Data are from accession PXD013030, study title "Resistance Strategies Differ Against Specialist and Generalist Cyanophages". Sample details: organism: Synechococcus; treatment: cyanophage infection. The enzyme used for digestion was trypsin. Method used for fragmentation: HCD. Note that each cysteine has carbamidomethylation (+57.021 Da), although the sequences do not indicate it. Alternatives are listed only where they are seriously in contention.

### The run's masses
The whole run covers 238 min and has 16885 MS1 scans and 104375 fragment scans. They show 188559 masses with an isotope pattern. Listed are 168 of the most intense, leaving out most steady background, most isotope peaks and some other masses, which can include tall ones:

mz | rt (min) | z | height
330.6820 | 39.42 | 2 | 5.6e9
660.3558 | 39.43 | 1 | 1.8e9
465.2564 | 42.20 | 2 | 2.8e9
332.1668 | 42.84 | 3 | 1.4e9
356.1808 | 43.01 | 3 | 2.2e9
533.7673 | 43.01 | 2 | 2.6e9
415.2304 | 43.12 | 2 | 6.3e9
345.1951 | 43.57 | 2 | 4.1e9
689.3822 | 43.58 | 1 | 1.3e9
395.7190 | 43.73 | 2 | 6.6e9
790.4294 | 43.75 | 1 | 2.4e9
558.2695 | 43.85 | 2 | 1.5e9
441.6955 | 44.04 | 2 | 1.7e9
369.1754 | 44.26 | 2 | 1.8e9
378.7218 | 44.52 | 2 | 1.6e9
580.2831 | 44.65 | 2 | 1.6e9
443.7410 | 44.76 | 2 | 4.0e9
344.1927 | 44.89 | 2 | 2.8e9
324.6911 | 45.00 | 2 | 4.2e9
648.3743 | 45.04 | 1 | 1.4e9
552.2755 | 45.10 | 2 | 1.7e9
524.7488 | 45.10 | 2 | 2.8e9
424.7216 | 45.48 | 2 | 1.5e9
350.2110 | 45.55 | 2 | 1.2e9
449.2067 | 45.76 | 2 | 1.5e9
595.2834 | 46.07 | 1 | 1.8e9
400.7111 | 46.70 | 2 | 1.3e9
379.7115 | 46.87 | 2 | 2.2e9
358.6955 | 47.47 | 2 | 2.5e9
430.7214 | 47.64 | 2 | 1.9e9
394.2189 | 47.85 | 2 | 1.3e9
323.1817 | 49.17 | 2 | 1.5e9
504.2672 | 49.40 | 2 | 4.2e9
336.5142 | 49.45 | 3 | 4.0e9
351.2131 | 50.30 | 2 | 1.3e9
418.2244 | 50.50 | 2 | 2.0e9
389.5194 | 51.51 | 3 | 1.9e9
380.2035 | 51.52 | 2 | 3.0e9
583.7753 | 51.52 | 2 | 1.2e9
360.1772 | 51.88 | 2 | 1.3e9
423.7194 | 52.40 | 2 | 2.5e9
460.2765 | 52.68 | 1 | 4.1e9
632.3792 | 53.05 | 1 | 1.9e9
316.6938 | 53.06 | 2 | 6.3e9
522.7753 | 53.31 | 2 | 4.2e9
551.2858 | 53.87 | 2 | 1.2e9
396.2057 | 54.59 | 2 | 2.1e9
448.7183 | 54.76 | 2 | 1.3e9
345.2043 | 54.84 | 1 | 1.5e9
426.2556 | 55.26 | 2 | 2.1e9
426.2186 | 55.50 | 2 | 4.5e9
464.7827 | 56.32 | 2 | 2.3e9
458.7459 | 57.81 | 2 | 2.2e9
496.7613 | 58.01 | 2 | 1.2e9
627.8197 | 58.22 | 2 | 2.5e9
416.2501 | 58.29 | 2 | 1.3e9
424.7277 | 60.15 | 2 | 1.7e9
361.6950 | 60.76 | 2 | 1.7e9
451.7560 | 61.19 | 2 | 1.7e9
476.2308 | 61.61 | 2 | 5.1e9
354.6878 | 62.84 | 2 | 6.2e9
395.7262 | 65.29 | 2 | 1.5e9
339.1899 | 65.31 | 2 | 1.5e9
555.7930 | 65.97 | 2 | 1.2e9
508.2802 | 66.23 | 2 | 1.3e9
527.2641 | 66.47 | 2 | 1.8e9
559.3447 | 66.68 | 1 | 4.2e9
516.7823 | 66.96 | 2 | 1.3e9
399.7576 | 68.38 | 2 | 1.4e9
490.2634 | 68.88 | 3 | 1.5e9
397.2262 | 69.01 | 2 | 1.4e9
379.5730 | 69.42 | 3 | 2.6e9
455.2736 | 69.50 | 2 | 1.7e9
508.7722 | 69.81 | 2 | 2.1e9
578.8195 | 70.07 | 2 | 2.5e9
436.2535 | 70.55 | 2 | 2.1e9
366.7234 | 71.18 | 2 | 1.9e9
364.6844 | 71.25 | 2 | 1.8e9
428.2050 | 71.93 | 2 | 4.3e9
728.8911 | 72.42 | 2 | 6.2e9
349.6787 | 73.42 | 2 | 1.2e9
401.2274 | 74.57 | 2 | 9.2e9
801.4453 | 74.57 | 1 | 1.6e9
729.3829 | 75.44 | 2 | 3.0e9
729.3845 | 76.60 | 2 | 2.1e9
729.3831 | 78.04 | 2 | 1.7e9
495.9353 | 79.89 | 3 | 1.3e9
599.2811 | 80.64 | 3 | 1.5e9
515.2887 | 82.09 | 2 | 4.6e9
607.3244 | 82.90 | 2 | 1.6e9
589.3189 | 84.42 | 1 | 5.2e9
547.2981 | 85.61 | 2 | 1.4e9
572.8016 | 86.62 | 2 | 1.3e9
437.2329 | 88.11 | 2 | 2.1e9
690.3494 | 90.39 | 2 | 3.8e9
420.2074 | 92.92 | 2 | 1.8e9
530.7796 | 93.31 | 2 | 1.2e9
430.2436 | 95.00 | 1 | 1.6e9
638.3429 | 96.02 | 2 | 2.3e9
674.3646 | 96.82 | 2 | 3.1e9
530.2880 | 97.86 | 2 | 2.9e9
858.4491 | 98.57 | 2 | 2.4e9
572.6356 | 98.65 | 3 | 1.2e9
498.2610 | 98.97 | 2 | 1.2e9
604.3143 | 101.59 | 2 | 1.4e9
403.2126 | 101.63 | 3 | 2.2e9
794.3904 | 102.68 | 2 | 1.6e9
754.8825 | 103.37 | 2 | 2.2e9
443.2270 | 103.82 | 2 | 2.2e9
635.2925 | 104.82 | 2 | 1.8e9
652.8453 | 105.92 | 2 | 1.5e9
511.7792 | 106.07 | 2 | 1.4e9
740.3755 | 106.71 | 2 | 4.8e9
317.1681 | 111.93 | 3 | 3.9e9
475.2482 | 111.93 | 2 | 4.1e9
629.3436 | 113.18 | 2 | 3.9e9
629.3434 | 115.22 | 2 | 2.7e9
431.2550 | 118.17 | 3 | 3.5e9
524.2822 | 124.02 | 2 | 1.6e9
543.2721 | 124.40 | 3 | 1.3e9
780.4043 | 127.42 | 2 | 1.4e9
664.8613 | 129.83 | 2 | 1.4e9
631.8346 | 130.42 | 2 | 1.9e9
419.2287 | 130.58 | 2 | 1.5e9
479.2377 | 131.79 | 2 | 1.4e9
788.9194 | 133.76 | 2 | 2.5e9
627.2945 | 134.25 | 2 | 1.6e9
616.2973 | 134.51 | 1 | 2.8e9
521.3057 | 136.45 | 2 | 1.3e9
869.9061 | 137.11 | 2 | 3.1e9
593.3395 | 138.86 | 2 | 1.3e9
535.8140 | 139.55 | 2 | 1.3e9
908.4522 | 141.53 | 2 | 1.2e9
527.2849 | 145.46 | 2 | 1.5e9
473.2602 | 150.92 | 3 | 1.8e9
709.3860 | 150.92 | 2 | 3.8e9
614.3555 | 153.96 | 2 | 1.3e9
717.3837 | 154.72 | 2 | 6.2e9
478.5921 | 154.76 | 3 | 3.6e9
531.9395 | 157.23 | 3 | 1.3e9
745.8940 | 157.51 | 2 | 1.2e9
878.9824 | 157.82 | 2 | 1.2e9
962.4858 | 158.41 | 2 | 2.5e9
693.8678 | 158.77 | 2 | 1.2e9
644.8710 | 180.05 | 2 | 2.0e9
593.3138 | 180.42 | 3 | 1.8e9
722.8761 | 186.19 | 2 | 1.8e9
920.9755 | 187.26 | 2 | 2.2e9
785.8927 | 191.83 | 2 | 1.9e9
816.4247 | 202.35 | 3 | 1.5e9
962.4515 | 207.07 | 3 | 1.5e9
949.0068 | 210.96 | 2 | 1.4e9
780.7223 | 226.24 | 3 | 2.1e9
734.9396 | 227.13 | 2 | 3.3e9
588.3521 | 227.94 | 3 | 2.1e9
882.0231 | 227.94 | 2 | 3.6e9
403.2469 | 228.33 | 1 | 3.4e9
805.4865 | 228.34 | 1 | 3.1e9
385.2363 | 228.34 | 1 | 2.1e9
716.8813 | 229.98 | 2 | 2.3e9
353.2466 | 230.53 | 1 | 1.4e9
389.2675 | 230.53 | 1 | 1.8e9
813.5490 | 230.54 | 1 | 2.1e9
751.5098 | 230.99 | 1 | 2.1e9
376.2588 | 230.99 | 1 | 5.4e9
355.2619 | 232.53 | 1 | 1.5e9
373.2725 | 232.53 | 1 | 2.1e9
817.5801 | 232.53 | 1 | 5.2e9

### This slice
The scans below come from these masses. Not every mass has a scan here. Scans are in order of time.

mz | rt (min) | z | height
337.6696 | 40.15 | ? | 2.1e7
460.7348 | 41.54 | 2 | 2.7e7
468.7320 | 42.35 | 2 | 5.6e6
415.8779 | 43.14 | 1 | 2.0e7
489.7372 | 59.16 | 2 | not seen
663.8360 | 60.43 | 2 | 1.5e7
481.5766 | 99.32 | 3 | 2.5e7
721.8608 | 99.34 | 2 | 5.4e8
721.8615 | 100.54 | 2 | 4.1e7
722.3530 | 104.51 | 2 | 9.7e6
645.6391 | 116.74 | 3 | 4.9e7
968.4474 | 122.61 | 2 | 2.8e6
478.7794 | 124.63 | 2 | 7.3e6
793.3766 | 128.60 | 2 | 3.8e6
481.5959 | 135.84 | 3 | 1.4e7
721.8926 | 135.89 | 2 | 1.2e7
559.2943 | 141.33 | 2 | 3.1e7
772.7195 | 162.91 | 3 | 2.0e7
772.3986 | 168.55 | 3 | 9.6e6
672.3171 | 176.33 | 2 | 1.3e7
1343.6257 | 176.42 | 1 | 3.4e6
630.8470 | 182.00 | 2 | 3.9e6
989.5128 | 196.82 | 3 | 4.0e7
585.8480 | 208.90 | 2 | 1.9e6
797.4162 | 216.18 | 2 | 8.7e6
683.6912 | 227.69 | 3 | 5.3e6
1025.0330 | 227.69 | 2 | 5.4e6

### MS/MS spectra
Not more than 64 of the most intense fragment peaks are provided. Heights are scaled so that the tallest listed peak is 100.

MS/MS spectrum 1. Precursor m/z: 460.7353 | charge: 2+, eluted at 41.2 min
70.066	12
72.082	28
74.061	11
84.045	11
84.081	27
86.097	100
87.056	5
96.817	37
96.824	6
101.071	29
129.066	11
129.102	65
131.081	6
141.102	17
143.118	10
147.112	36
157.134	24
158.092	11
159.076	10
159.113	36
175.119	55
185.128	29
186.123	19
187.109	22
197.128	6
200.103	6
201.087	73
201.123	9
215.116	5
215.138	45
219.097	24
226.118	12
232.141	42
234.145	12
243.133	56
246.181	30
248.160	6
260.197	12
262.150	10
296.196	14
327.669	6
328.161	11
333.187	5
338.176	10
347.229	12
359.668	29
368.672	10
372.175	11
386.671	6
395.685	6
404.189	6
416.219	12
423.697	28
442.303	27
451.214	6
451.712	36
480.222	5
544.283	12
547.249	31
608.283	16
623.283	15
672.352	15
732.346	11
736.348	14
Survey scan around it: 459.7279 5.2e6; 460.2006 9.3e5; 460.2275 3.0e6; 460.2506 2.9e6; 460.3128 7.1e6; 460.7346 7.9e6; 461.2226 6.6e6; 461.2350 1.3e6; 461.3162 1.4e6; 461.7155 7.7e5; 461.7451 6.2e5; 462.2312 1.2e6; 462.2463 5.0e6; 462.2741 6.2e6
Assignment: LAQQM[+15.9949]ASR
Conf.: 99%
Fragment matches:
m/z 86.097: imm L/I
m/z 175.119: y1
m/z 185.128: b2
m/z 101.071: imm Q
m/z 359.668: y6-H2O++
m/z 157.134: a2
m/z 608.283: y5
m/z 736.348: y6
m/z 544.283: y5-CH4SO
m/z 84.045: imm Q-NH3
m/z 328.161: int(AQQ)
m/z 158.092: y1-NH3
m/z 262.150: y2
m/z 368.672: y6++
m/z 404.189: y7++
m/z 333.187: y3
m/z 480.222: y4

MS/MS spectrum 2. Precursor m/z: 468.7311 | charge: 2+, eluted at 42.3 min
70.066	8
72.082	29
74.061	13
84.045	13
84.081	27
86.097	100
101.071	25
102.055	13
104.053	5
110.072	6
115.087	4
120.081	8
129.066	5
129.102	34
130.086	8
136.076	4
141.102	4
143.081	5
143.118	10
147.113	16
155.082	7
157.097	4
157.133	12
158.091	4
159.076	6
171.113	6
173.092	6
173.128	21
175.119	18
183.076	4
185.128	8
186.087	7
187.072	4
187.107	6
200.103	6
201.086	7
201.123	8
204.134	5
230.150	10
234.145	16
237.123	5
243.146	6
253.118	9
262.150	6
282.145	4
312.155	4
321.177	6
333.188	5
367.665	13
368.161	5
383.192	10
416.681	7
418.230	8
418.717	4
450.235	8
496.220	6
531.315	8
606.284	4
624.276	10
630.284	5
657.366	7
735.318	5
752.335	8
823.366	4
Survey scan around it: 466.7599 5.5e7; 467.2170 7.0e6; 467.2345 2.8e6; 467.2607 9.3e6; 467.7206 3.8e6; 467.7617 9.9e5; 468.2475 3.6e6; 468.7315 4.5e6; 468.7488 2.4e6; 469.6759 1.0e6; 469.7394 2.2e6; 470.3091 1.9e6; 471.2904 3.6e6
Against scan 1, the neutral mass is about 15.99 Da heavier. The peaks in common include scan 1's b2, y1, y2 and y3. Shifted by that mass: scan 1's y4 to 496.220, y5 to 624.276, y6 to 752.335.
Assignment: LAQQM[+31.9898]ASR
Conf.: 90%
Fragment matches:
m/z 86.097: imm L/I
m/z 101.071: imm Q
m/z 175.119: y1
m/z 367.665: y6-H2O++
m/z 84.045: imm Q-NH3
m/z 157.133: a2
m/z 624.276: y5
m/z 185.128: b2
m/z 752.335: y6
m/z 496.220: y4
m/z 262.150: y2
m/z 333.188: y3
m/z 368.161: y6-NH3++
m/z 104.053: imm M
m/z 158.091: y1-NH3
m/z 823.366: y7

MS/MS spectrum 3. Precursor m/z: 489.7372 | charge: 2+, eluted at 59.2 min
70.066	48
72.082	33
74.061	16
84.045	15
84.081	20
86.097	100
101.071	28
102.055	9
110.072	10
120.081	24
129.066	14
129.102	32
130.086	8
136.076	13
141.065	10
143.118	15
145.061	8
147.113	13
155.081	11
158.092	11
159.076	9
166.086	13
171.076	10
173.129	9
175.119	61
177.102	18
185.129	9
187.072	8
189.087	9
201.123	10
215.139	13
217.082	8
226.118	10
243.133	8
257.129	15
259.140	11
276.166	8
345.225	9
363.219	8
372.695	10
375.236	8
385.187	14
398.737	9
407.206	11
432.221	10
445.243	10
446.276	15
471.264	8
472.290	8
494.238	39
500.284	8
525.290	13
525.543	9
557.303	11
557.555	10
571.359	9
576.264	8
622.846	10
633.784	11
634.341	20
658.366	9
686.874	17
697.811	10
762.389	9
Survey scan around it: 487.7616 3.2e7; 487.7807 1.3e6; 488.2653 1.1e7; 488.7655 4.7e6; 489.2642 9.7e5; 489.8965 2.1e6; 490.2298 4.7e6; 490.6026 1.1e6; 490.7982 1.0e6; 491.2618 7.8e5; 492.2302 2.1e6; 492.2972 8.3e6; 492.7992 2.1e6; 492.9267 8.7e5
Assignment: TDQGMASIR
Conf.: 98%
Fragment matches:
m/z 86.097: imm L/I
m/z 175.119: y1
m/z 101.071: imm Q
m/z 634.341: y6
m/z 74.061: a1
m/z 84.045: imm Q-NH3
m/z 446.276: y4
m/z 158.092: y1-NH3
m/z 372.695: y7-H2O++
m/z 762.389: y7
m/z 189.087: a2
m/z 375.236: y3
m/z 217.082: b2

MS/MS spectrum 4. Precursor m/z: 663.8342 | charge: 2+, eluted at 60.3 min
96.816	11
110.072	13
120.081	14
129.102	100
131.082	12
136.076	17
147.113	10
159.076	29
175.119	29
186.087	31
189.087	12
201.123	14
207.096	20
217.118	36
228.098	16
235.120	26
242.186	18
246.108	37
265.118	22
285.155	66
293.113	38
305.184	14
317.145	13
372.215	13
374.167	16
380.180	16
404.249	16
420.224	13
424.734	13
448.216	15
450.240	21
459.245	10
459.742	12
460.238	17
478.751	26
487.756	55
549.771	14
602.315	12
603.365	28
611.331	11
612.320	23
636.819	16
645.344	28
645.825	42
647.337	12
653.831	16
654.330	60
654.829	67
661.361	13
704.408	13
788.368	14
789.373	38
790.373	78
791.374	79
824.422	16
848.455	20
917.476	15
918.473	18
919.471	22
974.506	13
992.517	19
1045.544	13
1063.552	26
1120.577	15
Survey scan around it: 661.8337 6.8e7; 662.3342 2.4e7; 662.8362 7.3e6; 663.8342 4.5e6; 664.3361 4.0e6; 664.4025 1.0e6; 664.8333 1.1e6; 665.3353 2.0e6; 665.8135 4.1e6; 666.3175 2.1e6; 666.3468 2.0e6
Assignment: HPVVAVTGSSGAGTS
Conf.: 99%
Fragment matches:
m/z 654.829: parent-H2O++
m/z 487.756: b11-H2O++
m/z 246.108: y3-H2O
m/z 186.087: int(GAG)
m/z 603.365: b6
m/z 235.120: b2
m/z 1063.552: b12
m/z 848.455: b9
m/z 207.096: y2
m/z 992.517: b11
m/z 918.473: b10-H2O isotope
m/z 374.167: y5-H2O
m/z 917.476: b10-H2O
m/z 1120.577: b13
m/z 424.734: b9++
m/z 110.072: imm H
m/z 974.506: b11-H2O
m/z 372.215: b8-H2O++
m/z 317.145: y4-H2O
m/z 1045.544: b12-H2O
m/z 704.408: b7
m/z 602.315: b14-H2O++
m/z 189.087: y2-H2O
m/z 459.245: b10-H2O++

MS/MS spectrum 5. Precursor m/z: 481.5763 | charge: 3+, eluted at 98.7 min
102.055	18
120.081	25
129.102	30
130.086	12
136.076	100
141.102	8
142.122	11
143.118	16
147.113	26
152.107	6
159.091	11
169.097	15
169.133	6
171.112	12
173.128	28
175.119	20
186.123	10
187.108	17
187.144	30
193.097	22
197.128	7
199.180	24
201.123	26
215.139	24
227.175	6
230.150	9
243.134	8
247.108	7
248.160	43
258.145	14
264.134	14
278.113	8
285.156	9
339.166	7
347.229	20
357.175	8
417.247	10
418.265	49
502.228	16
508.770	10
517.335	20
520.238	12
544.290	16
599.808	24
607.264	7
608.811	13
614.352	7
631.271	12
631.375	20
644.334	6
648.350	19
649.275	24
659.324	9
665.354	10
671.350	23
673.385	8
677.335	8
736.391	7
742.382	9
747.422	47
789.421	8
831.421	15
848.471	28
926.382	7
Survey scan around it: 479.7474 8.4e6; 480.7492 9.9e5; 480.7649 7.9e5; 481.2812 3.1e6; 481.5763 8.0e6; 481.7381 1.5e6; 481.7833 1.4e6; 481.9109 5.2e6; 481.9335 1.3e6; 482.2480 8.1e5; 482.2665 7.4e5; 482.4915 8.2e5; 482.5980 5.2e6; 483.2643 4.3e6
Assignment: TPASYEYNVAVTK
Conf.: 99%
Fragment matches:
m/z 136.076: imm Y
m/z 418.265: y4
m/z 248.160: y2
m/z 129.102: y1-H2O
m/z 201.123: y4-NH3++
m/z 147.113: y1
m/z 649.275: b6
m/z 631.375: y6
m/z 517.335: y5
m/z 347.229: y3
m/z 102.055: imm E
m/z 502.228: b5-H2O
m/z 169.097: int(PA)
m/z 520.238: b5
m/z 171.112: a2
m/z 130.086: y1-NH3
m/z 631.271: b6-H2O
m/z 230.150: y2-H2O
m/z 285.156: int(NVA)
m/z 357.175: b4
m/z 278.113: int(YN)
m/z 141.102: int(PA-CO)
m/z 614.352: y6-NH3
m/z 339.166: b4-H2O
m/z 926.382: b8

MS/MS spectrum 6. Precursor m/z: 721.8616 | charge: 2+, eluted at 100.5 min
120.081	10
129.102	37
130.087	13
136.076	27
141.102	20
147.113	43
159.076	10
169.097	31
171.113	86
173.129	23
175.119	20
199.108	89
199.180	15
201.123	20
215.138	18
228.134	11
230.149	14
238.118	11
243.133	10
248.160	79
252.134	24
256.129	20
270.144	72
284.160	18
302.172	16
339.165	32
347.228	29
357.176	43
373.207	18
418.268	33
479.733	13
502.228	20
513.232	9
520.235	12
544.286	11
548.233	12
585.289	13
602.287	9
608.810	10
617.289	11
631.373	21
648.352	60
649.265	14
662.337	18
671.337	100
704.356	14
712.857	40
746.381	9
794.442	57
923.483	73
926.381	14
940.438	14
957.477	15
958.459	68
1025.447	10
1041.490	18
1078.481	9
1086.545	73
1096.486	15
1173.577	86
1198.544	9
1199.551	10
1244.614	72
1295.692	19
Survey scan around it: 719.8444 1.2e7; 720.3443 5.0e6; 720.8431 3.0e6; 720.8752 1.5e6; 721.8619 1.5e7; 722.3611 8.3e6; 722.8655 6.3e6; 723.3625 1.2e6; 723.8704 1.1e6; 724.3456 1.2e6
The same neutral mass as scan 5, in a different charge state, but 2 min later. The peaks in common include that scan's b4, b5, b8, y1, y2, y3, y4 and y6.
Assignment: TPASYEYNVAVTK
Conf.: 99%
Fragment matches:
m/z 671.337: y12++
m/z 199.108: b2
m/z 171.113: a2
m/z 1173.577: y10
m/z 248.160: y2
m/z 1086.545: y9
m/z 923.483: y8
m/z 1244.614: y11
m/z 270.144: b3
m/z 794.442: y7
m/z 357.176: b4
m/z 147.113: y1
m/z 712.857: parent-H2O++
m/z 129.102: y1-H2O
m/z 418.268: y4
m/z 339.165: b4-H2O
m/z 169.097: int(PA)
m/z 347.228: y3
m/z 136.076: imm Y
m/z 252.134: b3-H2O
m/z 173.129: int(VT-CO)
m/z 631.373: y6
m/z 502.228: b5-H2O
m/z 201.123: int(VT)
m/z 256.129: int(PAS)
m/z 141.102: int(PA-CO)
m/z 662.337: y12-H2O++
m/z 1096.486: b10
m/z 230.149: y2-H2O
m/z 926.381: b8
m/z 130.087: y1-NH3
m/z 520.235: b5
m/z 548.233: int(PASYE)
m/z 238.118: int(PAS-H2O)
m/z 159.076: int(AS)
m/z 1025.447: b9
m/z 1078.481: b10-H2O

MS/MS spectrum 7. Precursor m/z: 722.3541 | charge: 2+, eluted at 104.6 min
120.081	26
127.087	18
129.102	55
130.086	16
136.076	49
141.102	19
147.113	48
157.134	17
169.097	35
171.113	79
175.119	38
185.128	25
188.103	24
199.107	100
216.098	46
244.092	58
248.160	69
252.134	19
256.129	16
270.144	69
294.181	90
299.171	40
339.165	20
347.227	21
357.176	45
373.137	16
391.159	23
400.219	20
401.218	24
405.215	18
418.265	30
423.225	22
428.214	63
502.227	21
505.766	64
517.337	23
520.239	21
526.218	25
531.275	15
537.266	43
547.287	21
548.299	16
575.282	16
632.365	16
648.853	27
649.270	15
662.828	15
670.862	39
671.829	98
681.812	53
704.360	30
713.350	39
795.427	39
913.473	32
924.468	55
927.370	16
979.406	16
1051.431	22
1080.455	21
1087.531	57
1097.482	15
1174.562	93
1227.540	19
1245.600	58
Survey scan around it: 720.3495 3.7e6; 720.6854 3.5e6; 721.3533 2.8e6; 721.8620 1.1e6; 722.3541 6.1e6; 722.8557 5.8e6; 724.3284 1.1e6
Against scan 6, this peptide measures about 0.99 Da heavier. Shared peaks include scan 6's b2, b3, b4, b5, y1, y2, y3 and y4. Moved by the same mass: scan 6's b8 to 927.370, b10 to 1097.482, y6 to 632.365, y7 to 795.427, y8 to 924.468.
Assignment: TPASYEYN[+0.9840]VAVTK
Conf.: 99%
Fragment matches:
m/z 199.107: b2
m/z 671.829: y12++
m/z 1174.562: y10
m/z 171.113: a2
m/z 248.160: y2
m/z 270.144: b3
m/z 1245.600: y11
m/z 1087.531: y9
m/z 924.468: y8
m/z 129.102: y1-H2O
m/z 136.076: imm Y
m/z 147.113: y1
m/z 357.176: b4
m/z 713.350: parent-H2O++
m/z 795.427: y7
m/z 169.097: int(PA)
m/z 418.265: y4
m/z 517.337: y5
m/z 520.239: b5
m/z 1080.455: b10-NH3
m/z 347.227: y3
m/z 502.227: b5-H2O
m/z 339.165: b4-H2O
m/z 252.134: b3-H2O
m/z 141.102: int(PA-CO)
m/z 130.086: y1-NH3
m/z 256.129: int(PAS)
m/z 927.370: b8
m/z 632.365: y6
m/z 1097.482: b10
m/z 662.828: y12-H2O++

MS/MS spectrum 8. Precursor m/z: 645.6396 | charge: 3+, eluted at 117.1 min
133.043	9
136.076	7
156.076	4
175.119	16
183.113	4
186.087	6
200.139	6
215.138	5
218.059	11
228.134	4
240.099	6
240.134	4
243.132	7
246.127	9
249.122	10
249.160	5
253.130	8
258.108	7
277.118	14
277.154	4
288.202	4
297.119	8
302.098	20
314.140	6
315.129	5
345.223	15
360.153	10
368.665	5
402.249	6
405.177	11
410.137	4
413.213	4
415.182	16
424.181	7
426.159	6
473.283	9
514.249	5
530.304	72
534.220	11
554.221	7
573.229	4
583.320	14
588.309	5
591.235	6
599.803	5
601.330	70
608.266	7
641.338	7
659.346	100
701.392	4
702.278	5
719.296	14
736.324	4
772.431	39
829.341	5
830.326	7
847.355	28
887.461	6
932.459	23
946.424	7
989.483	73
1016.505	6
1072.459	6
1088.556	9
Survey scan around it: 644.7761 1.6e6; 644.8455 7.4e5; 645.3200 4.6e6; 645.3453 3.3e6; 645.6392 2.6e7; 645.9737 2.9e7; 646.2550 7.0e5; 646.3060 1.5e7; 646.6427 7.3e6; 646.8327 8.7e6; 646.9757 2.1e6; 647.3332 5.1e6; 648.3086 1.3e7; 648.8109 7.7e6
Assignment: FEQEGQQVGCIEGANLR
Conf.: 99%
Fragment matches:
m/z 659.346: y6
m/z 989.483: y9
m/z 530.304: y5
m/z 772.431: y7
m/z 847.355: b7
m/z 932.459: y8
m/z 175.119: y1
m/z 277.118: b2
m/z 719.296: b6
m/z 218.059: int(GC)
m/z 534.220: b4
m/z 405.177: b3
m/z 249.122: a2
m/z 1088.556: y10
m/z 473.283: y4
m/z 133.043: imm C(cam)
m/z 297.119: int(QEG-H2O)
m/z 258.108: int(EQ)
m/z 641.338: y6-H2O
m/z 243.132: int(IE)
m/z 946.424: b8
m/z 830.326: b7-NH3
m/z 591.235: b5
m/z 240.099: int(EQ-H2O)
m/z 186.087: int(GQ)
m/z 200.139: int(QV-CO)
m/z 402.249: y3
m/z 315.129: int(QEG)
m/z 599.803: y11-H2O++
m/z 829.341: b7-H2O
m/z 215.138: int(IE-CO)
m/z 702.278: b6-NH3
m/z 573.229: b5-H2O
m/z 228.134: int(QV)
m/z 288.202: y2
m/z 413.213: int(GQQV)

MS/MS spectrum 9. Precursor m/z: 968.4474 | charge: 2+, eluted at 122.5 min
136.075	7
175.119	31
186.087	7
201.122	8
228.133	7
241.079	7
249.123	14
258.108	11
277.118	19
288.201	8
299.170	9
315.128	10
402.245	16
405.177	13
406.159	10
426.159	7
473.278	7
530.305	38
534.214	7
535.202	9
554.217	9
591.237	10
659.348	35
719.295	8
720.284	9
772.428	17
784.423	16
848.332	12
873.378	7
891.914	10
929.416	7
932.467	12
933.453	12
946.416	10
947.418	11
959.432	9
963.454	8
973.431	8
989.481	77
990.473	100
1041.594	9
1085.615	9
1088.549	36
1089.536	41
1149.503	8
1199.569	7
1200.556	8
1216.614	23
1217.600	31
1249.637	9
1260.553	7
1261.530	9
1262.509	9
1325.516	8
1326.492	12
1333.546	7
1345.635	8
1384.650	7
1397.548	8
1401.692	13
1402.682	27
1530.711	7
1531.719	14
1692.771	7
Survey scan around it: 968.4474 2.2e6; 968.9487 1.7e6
Relative to scan 8, this peptide measures about 0.98 Da heavier. The peaks in common include that scan's y3, y4, y5, y6, y7, y8, y9 and y10. Moved by the same mass: scan 8's b6 to 720.284, b7 to 848.332, b8 to 947.418.
Assignment: FEQEGQ[+0.9840]QVGCIEGANLR
Conf.: 65%
Alternatives: FEQEGQQ[+0.9840]VGCIEGANLR - 30%
The doubt is over which residue is modified.
Fragment matches for the first candidate:
m/z 989.481: y9
m/z 530.305: y5
m/z 1088.549: y10
m/z 659.348: y6
m/z 175.119: y1
m/z 1402.682: y13
m/z 1216.614: y11
m/z 277.118: b2
m/z 772.428: y7
m/z 402.245: y3
m/z 1531.719: y14
m/z 249.123: a2
m/z 405.177: b3
m/z 932.467: y8
m/z 848.332: b7
m/z 947.418: b8
m/z 258.108: int(EQ)
m/z 591.237: b5
m/z 315.128: int(QEG)
m/z 959.432: parent-H2O++
m/z 720.284: b6
m/z 299.170: int(ANL)
m/z 1345.635: y12
m/z 288.201: y2
m/z 1384.650: y13-H2O
m/z 929.416: b8-H2O
m/z 186.087: int(AN)
m/z 534.214: b4
m/z 1199.569: y11-NH3
m/z 228.133: int(QV)
m/z 473.278: y4

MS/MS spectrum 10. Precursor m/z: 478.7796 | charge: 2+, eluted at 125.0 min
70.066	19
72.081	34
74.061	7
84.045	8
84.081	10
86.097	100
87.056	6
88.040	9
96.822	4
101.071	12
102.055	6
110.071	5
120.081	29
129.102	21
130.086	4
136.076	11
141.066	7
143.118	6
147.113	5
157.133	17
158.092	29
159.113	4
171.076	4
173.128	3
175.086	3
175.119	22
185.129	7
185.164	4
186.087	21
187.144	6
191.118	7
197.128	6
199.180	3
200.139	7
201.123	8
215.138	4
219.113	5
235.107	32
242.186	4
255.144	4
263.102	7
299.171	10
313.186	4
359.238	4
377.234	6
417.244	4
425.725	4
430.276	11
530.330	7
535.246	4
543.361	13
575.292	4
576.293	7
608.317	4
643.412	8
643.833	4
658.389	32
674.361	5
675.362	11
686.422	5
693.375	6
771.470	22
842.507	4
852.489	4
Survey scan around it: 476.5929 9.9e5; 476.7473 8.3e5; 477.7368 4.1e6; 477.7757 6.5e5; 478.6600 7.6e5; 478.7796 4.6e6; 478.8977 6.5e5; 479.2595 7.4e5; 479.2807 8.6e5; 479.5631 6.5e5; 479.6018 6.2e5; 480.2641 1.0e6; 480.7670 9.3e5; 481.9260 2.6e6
Assignment: NAIDLALAR
Conf.: 99%
Fragment matches:
m/z 86.097: imm L/I
m/z 658.389: y6
m/z 158.092: a2
m/z 175.119: y1
m/z 771.470: y7
m/z 186.087: b2
m/z 543.361: y5
m/z 430.276: y4
m/z 299.171: b3
m/z 88.040: imm D
m/z 377.234: y7-H2O++
m/z 87.056: a1
m/z 359.238: y3
m/z 842.507: y8
Probably mixed in: LAQLLLER/2 at m/z 478.30, with b2 185.129, b3 313.186, y3 417.244, y4 530.330, y5 643.412

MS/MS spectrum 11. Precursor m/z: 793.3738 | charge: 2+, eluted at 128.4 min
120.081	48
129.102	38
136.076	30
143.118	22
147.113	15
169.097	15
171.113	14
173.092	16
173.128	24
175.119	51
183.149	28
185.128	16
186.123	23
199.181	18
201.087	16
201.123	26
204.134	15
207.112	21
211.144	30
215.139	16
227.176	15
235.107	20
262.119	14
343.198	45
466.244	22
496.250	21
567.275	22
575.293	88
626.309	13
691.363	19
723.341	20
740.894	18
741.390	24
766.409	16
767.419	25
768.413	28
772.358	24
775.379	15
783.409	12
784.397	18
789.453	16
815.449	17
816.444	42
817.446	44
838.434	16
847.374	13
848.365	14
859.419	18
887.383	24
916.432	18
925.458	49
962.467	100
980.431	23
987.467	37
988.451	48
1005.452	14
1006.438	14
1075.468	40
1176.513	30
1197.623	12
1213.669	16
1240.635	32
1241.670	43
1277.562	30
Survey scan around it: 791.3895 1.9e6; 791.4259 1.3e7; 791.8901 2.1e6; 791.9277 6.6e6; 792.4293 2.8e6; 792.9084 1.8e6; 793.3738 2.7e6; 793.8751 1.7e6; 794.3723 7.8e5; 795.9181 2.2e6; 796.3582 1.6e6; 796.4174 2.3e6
Assignment: SFFNQPAAAEANYR
Conf.: 40%
Fragment matches:
m/z 962.467: y9
m/z 175.119: y1
m/z 120.081: imm F
m/z 136.076: imm Y
m/z 207.112: a2
m/z 235.107: b2
m/z 723.341: y6
m/z 916.432: b9-H2O

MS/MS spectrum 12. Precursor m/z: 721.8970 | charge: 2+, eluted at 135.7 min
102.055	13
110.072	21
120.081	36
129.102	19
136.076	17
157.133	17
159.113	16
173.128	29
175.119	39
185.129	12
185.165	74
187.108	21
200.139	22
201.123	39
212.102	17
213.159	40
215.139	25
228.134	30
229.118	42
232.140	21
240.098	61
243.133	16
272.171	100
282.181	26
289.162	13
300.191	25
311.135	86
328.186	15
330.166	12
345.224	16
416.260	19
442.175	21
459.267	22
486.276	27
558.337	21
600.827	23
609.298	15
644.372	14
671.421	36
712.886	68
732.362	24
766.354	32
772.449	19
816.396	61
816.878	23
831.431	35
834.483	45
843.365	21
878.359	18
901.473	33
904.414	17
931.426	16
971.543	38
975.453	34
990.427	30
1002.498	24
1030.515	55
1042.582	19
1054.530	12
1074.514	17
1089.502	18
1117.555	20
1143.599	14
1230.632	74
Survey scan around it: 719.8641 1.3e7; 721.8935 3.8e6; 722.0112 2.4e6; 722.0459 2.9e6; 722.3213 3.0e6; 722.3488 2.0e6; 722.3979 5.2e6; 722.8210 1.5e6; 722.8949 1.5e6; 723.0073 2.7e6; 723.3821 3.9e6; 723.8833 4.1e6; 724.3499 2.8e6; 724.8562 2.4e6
Assignment: ELSAAHYLVAVGGR
Conf.: 90%
Fragment matches:
m/z 712.886: parent-H2O++
m/z 834.483: y8
m/z 175.119: y1
m/z 971.543: y9
m/z 671.421: y7
m/z 228.134: int(AVG)
m/z 486.276: y9++
m/z 215.139: a2
m/z 600.827: y12++
m/z 459.267: y5
m/z 232.140: y2
m/z 110.072: imm H
m/z 558.337: y6
m/z 1042.582: y10
m/z 136.076: imm Y
m/z 243.133: b2
m/z 609.298: b6
m/z 289.162: y3
m/z 102.055: a1
m/z 330.166: b3

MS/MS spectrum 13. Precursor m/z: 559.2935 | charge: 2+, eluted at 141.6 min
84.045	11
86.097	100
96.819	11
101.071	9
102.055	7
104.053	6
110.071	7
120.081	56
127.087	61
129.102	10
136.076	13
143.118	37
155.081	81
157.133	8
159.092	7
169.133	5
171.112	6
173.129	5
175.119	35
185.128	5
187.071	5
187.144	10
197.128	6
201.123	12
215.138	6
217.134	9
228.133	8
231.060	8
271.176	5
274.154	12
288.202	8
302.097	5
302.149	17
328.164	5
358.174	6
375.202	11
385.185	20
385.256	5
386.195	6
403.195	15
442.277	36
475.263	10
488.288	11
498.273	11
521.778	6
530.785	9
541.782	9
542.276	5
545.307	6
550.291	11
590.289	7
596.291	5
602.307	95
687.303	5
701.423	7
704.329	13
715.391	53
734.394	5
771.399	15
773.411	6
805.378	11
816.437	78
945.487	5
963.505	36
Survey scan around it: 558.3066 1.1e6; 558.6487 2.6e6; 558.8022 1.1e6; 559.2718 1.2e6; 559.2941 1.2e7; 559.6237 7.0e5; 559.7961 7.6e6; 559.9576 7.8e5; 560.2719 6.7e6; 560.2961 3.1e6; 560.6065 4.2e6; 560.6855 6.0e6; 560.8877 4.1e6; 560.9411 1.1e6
Assignment: GPFTICGPLR
Conf.: 99%
Fragment matches:
m/z 86.097: imm L/I
m/z 602.307: y5
m/z 155.081: b2
m/z 816.437: y7
m/z 127.087: a2
m/z 120.081: imm F
m/z 715.391: y6
m/z 442.277: y4
m/z 963.505: y8
m/z 175.119: y1
m/z 385.185: b4-H2O
m/z 302.149: b3
m/z 403.195: b4
m/z 274.154: a3
m/z 498.273: b5-H2O
m/z 550.291: parent-H2O++
m/z 375.202: a4
m/z 187.144: int(TI-CO)
m/z 530.785: y9++
m/z 288.202: y2
m/z 521.778: y9-H2O++
m/z 215.138: int(TI)
m/z 197.128: int(TI-H2O)
m/z 271.176: y2-NH3
m/z 945.487: y8-H2O
m/z 385.256: y3

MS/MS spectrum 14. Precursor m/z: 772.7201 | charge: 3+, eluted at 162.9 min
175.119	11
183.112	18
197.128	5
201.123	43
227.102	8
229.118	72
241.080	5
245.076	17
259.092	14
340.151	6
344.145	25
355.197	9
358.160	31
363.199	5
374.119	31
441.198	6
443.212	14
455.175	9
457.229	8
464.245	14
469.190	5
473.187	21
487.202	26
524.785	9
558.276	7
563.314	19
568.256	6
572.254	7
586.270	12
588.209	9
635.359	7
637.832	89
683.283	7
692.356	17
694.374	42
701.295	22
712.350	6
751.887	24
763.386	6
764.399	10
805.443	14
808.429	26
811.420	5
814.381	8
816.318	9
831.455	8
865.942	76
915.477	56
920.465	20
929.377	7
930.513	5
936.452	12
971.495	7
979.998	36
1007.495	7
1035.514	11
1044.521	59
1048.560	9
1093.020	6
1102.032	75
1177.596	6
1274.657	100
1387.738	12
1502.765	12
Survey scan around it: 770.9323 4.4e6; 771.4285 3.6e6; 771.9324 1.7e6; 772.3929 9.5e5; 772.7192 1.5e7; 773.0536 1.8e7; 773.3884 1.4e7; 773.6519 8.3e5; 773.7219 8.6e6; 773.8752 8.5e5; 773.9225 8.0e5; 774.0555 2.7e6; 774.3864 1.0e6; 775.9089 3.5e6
Assignment: IDEEVDIDIPEKDLEVTTSR
Conf.: 99%
Fragment matches:
m/z 1274.657: y11
m/z 637.832: y11++
m/z 865.942: y15++
m/z 1102.032: y19++
m/z 229.118: b2
m/z 1044.521: y18++
m/z 915.477: y16++
m/z 201.123: a2
m/z 694.374: y12++
m/z 979.998: y17++
m/z 374.119: int(DEE)
m/z 358.160: b3
m/z 808.429: y14++
m/z 487.202: b4
m/z 344.145: int(EVD)
m/z 751.887: y13++
m/z 701.295: b6
m/z 473.187: int(DEEV)
m/z 920.465: y8
m/z 563.314: y5
m/z 692.356: y6
m/z 245.076: int(DE)
m/z 805.443: y7
m/z 259.092: int(EE)
m/z 443.212: int(VDID)
m/z 464.245: y4
m/z 586.270: b5
m/z 1502.765: y13
m/z 1387.738: y12
m/z 175.119: y1
m/z 1035.514: y18-H2O++
m/z 1048.560: y9
m/z 524.785: y9++
m/z 355.197: int(PEK)
m/z 457.229: int(EVDI)
m/z 814.381: b7
m/z 227.102: int(PE)
m/z 558.276: a5
m/z 683.283: b6-H2O
m/z 712.350: int(PEKDLE)
m/z 568.256: b5-H2O
m/z 1093.020: y19-H2O++
m/z 1177.596: y10
m/z 340.151: b3-H2O
m/z 469.190: b4-H2O
m/z 363.199: y3
m/z 241.080: int(EE-H2O)

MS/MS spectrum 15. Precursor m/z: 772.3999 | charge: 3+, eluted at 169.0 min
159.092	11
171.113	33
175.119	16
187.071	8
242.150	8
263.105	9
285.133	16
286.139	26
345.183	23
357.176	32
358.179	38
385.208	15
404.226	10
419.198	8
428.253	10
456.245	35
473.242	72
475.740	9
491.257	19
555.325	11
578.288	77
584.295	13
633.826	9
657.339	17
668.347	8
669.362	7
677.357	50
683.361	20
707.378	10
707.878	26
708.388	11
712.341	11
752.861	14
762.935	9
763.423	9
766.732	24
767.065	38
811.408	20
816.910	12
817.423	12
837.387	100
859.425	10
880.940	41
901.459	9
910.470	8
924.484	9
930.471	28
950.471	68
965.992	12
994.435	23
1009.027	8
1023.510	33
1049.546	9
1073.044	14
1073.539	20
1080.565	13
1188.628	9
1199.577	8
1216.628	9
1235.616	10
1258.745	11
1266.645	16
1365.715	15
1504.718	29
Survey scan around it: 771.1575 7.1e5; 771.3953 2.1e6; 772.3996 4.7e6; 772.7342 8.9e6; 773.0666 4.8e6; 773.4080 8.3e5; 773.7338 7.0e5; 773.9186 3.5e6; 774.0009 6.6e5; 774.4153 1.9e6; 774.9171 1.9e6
Assignment: VAVDAVGAKPGDWVICVSSSAAR
Conf.: 99%
Fragment matches:
m/z 837.387: y8
m/z 578.288: y6
m/z 473.242: y5-H2O
m/z 950.471: y9
m/z 677.357: y7
m/z 880.940: y17++
m/z 456.245: b5
m/z 1023.510: y20++
m/z 171.113: b2
m/z 357.176: int(AVDA)
m/z 1504.718: y14
m/z 930.471: y18++
m/z 286.139: int(AVD)
m/z 1073.539: y21++ isotope
m/z 811.408: b16-NH3++
m/z 491.257: y5
m/z 1266.645: b13
m/z 175.119: y1
m/z 1365.715: b14
m/z 385.208: b4
m/z 752.861: y14++
m/z 1073.044: y21++
m/z 1080.565: b12
m/z 965.992: y19++
m/z 816.910: y15++
m/z 159.092: imm W
m/z 404.226: y4
m/z 428.253: a5
m/z 1235.616: y11
m/z 633.826: b13++
m/z 475.740: y9++
m/z 1049.546: y10
m/z 419.198: y8++
m/z 187.071: int(DA)

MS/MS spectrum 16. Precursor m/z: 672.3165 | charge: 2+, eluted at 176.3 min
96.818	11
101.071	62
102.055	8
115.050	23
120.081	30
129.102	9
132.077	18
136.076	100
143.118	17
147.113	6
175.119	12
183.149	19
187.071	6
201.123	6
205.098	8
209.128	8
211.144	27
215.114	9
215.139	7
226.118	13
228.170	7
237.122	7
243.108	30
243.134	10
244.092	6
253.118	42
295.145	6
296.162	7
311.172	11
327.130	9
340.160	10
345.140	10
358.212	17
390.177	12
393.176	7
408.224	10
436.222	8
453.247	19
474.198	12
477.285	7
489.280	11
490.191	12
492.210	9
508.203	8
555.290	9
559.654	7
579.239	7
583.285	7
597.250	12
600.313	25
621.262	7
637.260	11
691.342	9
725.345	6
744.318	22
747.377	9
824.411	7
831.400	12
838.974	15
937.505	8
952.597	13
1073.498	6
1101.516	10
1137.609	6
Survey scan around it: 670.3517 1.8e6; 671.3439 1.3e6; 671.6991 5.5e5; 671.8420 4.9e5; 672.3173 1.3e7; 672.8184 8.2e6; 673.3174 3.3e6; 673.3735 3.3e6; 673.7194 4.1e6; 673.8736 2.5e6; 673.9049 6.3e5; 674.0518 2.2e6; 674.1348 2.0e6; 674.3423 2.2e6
Assignment: GGQPLFFGEGTYA
Conf.: 99%
Fragment matches:
m/z 136.076: imm Y
m/z 101.071: imm Q
m/z 253.118: y2
m/z 120.081: imm F
m/z 243.108: b3
m/z 211.144: int(PL)
m/z 600.313: b6
m/z 115.050: b2
m/z 744.318: y7
m/z 183.149: int(PL-CO)
m/z 453.247: b5
m/z 358.212: int(PLF)
m/z 226.118: int(QP)
m/z 597.250: y6
m/z 345.140: int(GEGT)
m/z 408.224: int(LFF)
m/z 340.160: b4
m/z 1101.516: y10
m/z 747.377: b7
m/z 691.342: int(PLFFGE)
m/z 215.114: a3
m/z 102.055: imm E
m/z 436.222: b5-NH3
m/z 205.098: int(FG)
m/z 579.239: y6-H2O
m/z 393.176: y4-H2O
m/z 583.285: b6-NH3
m/z 244.092: int(GEG)
m/z 1073.498: b11-H2O
m/z 295.145: int(FF)
m/z 187.071: int(GE)

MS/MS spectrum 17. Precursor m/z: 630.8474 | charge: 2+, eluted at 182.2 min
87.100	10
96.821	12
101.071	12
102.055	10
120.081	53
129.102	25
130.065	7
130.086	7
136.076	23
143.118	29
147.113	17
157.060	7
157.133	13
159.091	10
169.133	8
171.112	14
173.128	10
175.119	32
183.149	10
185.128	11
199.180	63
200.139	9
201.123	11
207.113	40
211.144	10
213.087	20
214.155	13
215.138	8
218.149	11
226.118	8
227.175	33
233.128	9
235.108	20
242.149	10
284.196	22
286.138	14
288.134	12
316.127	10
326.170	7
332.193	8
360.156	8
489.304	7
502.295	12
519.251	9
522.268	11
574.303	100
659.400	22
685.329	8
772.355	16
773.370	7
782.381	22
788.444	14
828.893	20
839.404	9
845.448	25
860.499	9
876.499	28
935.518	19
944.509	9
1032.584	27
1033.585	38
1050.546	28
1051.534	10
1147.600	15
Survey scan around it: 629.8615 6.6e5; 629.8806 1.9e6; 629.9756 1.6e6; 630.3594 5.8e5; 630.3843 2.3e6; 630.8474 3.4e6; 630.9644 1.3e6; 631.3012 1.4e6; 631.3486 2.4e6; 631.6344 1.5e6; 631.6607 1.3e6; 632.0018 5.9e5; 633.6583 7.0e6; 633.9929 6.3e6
Assignment: IPDFEGLSALAK
Conf.: 99%
Fragment matches:
m/z 574.303: y11++
m/z 120.081: imm F
m/z 1050.546: y10
m/z 129.102: y1-H2O
m/z 935.518: y9
m/z 147.113: y1
m/z 1147.600: y11
m/z 788.444: y8
m/z 201.123: y2-NH3
m/z 218.149: y2
m/z 211.144: b2
m/z 183.149: a2
m/z 102.055: imm E
m/z 200.139: y2-H2O
m/z 360.156: int(PDF)
m/z 130.086: y1-NH3
m/z 489.304: y5
m/z 326.170: b3

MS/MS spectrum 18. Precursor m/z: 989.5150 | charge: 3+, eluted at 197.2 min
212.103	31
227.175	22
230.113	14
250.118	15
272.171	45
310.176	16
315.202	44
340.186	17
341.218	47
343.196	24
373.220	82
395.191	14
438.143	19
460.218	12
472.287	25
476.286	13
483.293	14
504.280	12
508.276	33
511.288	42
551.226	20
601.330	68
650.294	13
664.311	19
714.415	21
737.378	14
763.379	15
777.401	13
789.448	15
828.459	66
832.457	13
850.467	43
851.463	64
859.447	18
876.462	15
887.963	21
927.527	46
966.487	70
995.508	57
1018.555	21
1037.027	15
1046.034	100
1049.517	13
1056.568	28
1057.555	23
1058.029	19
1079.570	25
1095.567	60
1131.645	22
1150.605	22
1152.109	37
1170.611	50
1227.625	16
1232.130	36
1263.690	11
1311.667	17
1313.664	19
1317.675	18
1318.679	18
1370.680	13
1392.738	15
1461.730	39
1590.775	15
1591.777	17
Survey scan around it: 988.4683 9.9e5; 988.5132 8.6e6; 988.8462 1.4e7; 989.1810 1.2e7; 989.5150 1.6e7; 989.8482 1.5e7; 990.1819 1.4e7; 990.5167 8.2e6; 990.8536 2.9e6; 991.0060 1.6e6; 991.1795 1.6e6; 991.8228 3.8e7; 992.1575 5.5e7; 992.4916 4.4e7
Assignment: LINYCLVTGGTGPLDELAIN[+0.9840]GQKEVYK
Conf.: 99%
Fragment matches:
m/z 1046.034: y20++
m/z 966.487: y8
m/z 851.463: y7
m/z 1095.567: y21++
m/z 995.508: y19++
m/z 341.218: b3
m/z 1152.109: y22++
m/z 1232.130: y23++
m/z 1079.570: y9
m/z 227.175: b2
m/z 1150.605: y10
m/z 887.963: y16++
m/z 551.226: int(INYC)
m/z 1313.664: y24++
m/z 664.311: b5
m/z 438.143: int(NYC)
m/z 859.447: y15++
m/z 310.176: y2
m/z 876.462: b7
m/z 1392.738: y12
m/z 1037.027: y20-H2O++
m/z 1370.680: y25++
m/z 476.286: a4
m/z 777.401: b6
m/z 504.280: b4
m/z 1263.690: y11

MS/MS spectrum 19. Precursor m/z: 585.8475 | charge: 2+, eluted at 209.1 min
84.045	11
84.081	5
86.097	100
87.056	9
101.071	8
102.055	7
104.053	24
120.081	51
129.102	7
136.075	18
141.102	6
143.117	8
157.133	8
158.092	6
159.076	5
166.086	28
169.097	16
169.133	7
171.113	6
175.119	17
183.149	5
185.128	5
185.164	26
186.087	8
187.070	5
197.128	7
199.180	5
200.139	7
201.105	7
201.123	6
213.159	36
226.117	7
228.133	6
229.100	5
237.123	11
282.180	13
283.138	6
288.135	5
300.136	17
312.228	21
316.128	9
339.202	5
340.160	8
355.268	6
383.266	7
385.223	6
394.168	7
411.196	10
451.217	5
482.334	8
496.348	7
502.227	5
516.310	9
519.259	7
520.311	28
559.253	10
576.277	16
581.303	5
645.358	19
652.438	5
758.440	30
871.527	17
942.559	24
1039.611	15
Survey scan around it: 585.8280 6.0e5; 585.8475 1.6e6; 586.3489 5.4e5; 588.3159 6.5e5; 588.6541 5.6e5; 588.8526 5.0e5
Assignment: LVVLGLGPANAF
Conf.: 99%
Fragment matches:
m/z 86.097: imm L/I
m/z 120.081: imm F
m/z 213.159: b2
m/z 166.086: y1
m/z 185.164: a2
m/z 312.228: b3
m/z 576.277: y6
m/z 237.123: y2
m/z 559.253: y6-NH3
m/z 87.056: imm N
m/z 340.160: int(GPAN)
m/z 482.334: b5
m/z 383.266: int(VLGL)
m/z 519.259: y5
m/z 226.117: int(GPA)
m/z 228.133: int(GLG)
m/z 283.138: int(PAN)
m/z 502.227: y5-NH3
m/z 652.438: b7
m/z 339.202: int(LGPA)

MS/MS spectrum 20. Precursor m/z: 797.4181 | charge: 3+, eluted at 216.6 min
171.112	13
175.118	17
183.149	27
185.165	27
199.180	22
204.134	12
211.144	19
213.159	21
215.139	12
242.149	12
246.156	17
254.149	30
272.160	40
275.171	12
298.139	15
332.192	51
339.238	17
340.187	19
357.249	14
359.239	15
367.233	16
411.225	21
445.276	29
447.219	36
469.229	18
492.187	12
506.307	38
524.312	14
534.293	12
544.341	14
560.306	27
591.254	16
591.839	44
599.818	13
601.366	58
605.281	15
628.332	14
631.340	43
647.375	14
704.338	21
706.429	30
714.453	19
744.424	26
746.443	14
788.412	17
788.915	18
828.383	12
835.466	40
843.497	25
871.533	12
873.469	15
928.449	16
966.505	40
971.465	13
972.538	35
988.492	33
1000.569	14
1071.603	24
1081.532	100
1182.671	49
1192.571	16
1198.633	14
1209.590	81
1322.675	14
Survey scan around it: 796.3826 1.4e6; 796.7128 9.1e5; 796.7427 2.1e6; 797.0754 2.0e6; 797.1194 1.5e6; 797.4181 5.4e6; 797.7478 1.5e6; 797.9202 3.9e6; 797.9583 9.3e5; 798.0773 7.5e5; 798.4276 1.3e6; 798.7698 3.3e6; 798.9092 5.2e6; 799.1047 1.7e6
Assignment: unknown

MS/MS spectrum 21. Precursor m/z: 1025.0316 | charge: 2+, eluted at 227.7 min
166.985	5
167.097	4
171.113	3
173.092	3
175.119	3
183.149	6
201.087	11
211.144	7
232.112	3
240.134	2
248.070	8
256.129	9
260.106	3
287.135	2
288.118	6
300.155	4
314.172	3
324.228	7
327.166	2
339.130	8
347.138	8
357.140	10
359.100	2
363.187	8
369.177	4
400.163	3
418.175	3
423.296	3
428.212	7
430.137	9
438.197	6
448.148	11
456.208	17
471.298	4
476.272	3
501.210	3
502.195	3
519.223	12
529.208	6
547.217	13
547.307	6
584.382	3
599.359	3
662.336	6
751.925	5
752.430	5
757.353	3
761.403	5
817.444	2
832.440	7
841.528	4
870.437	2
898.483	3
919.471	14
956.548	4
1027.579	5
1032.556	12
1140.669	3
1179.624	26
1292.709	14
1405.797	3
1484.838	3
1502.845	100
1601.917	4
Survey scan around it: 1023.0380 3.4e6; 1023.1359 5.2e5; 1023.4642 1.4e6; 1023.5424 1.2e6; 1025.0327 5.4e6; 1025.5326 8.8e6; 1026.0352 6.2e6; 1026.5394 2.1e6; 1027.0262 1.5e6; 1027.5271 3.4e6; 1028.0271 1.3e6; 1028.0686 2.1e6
Assignment: AESCVPIIFLSAVDAISEK
Conf.: 99%
Fragment matches:
m/z 1502.845: y14
m/z 1179.624: y11
m/z 919.471: y9
m/z 1292.709: y12
m/z 547.217: b5
m/z 1032.556: y10
m/z 519.223: a5
m/z 448.148: b4
m/z 201.087: b2
m/z 430.137: b4-H2O
m/z 363.187: y3
m/z 248.070: int(SC)
m/z 347.138: int(SCV)
m/z 324.228: int(PII)
m/z 211.144: int(PI)
m/z 832.440: y8
m/z 288.118: b3
m/z 662.336: y6
m/z 529.208: b5-H2O
m/z 547.307: y5
m/z 183.149: int(PI-CO)
m/z 752.430: y14++ isotope
m/z 751.925: y14++
m/z 761.403: y7
m/z 300.155: int(DAI)
m/z 471.298: int(PIIF)
m/z 1601.917: y15
m/z 584.382: int(PIIFL)
m/z 1405.797: y13
m/z 232.112: int(CV-CO)
m/z 173.092: a2
m/z 423.296: int(VPII)
m/z 171.113: int(AV)
m/z 757.353: b7
m/z 476.272: y4
m/z 260.106: int(CV)
m/z 1484.838: y14-H2O
m/z 870.437: b8

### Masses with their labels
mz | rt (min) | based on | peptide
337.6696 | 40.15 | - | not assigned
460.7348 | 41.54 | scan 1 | LAQQM[+15.9949]ASR
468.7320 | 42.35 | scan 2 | LAQQM[+31.9898]ASR
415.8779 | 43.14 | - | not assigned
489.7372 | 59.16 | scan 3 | TDQGMASIR
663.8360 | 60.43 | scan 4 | HPVVAVTGSSGAGTS
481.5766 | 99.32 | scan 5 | TPASYEYNVAVTK
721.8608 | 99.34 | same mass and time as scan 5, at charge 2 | TPASYEYNVAVTK
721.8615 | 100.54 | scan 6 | TPASYEYNVAVTK
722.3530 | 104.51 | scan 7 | TPASYEYN[+0.9840]VAVTK
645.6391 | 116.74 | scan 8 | FEQEGQQVGCIEGANLR
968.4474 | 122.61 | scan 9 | FEQEGQ[+0.9840]QVGCIEGANLR (site uncertain)
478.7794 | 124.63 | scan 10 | NAIDLALAR
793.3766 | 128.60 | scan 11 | SFFNQPAAAEANYR (only a guess)
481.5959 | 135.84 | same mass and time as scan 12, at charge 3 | ELSAAHYLVAVGGR
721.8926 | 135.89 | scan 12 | ELSAAHYLVAVGGR
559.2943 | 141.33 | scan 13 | GPFTICGPLR
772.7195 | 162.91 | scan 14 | IDEEVDIDIPEKDLEVTTSR
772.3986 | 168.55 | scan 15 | VAVDAVGAKPGDWVICVSSSAAR
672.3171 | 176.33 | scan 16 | GGQPLFFGEGTYA
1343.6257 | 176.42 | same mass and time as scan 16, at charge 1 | GGQPLFFGEGTYA
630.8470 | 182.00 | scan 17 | IPDFEGLSALAK
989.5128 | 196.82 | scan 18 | LINYCLVTGGTGPLDELAIN[+0.9840]GQKEVYK
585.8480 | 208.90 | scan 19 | LVVLGLGPANAF
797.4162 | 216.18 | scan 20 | not assigned
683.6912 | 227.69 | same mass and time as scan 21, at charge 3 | AESCVPIIFLSAVDAISEK
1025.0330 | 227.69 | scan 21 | AESCVPIIFLSAVDAISEK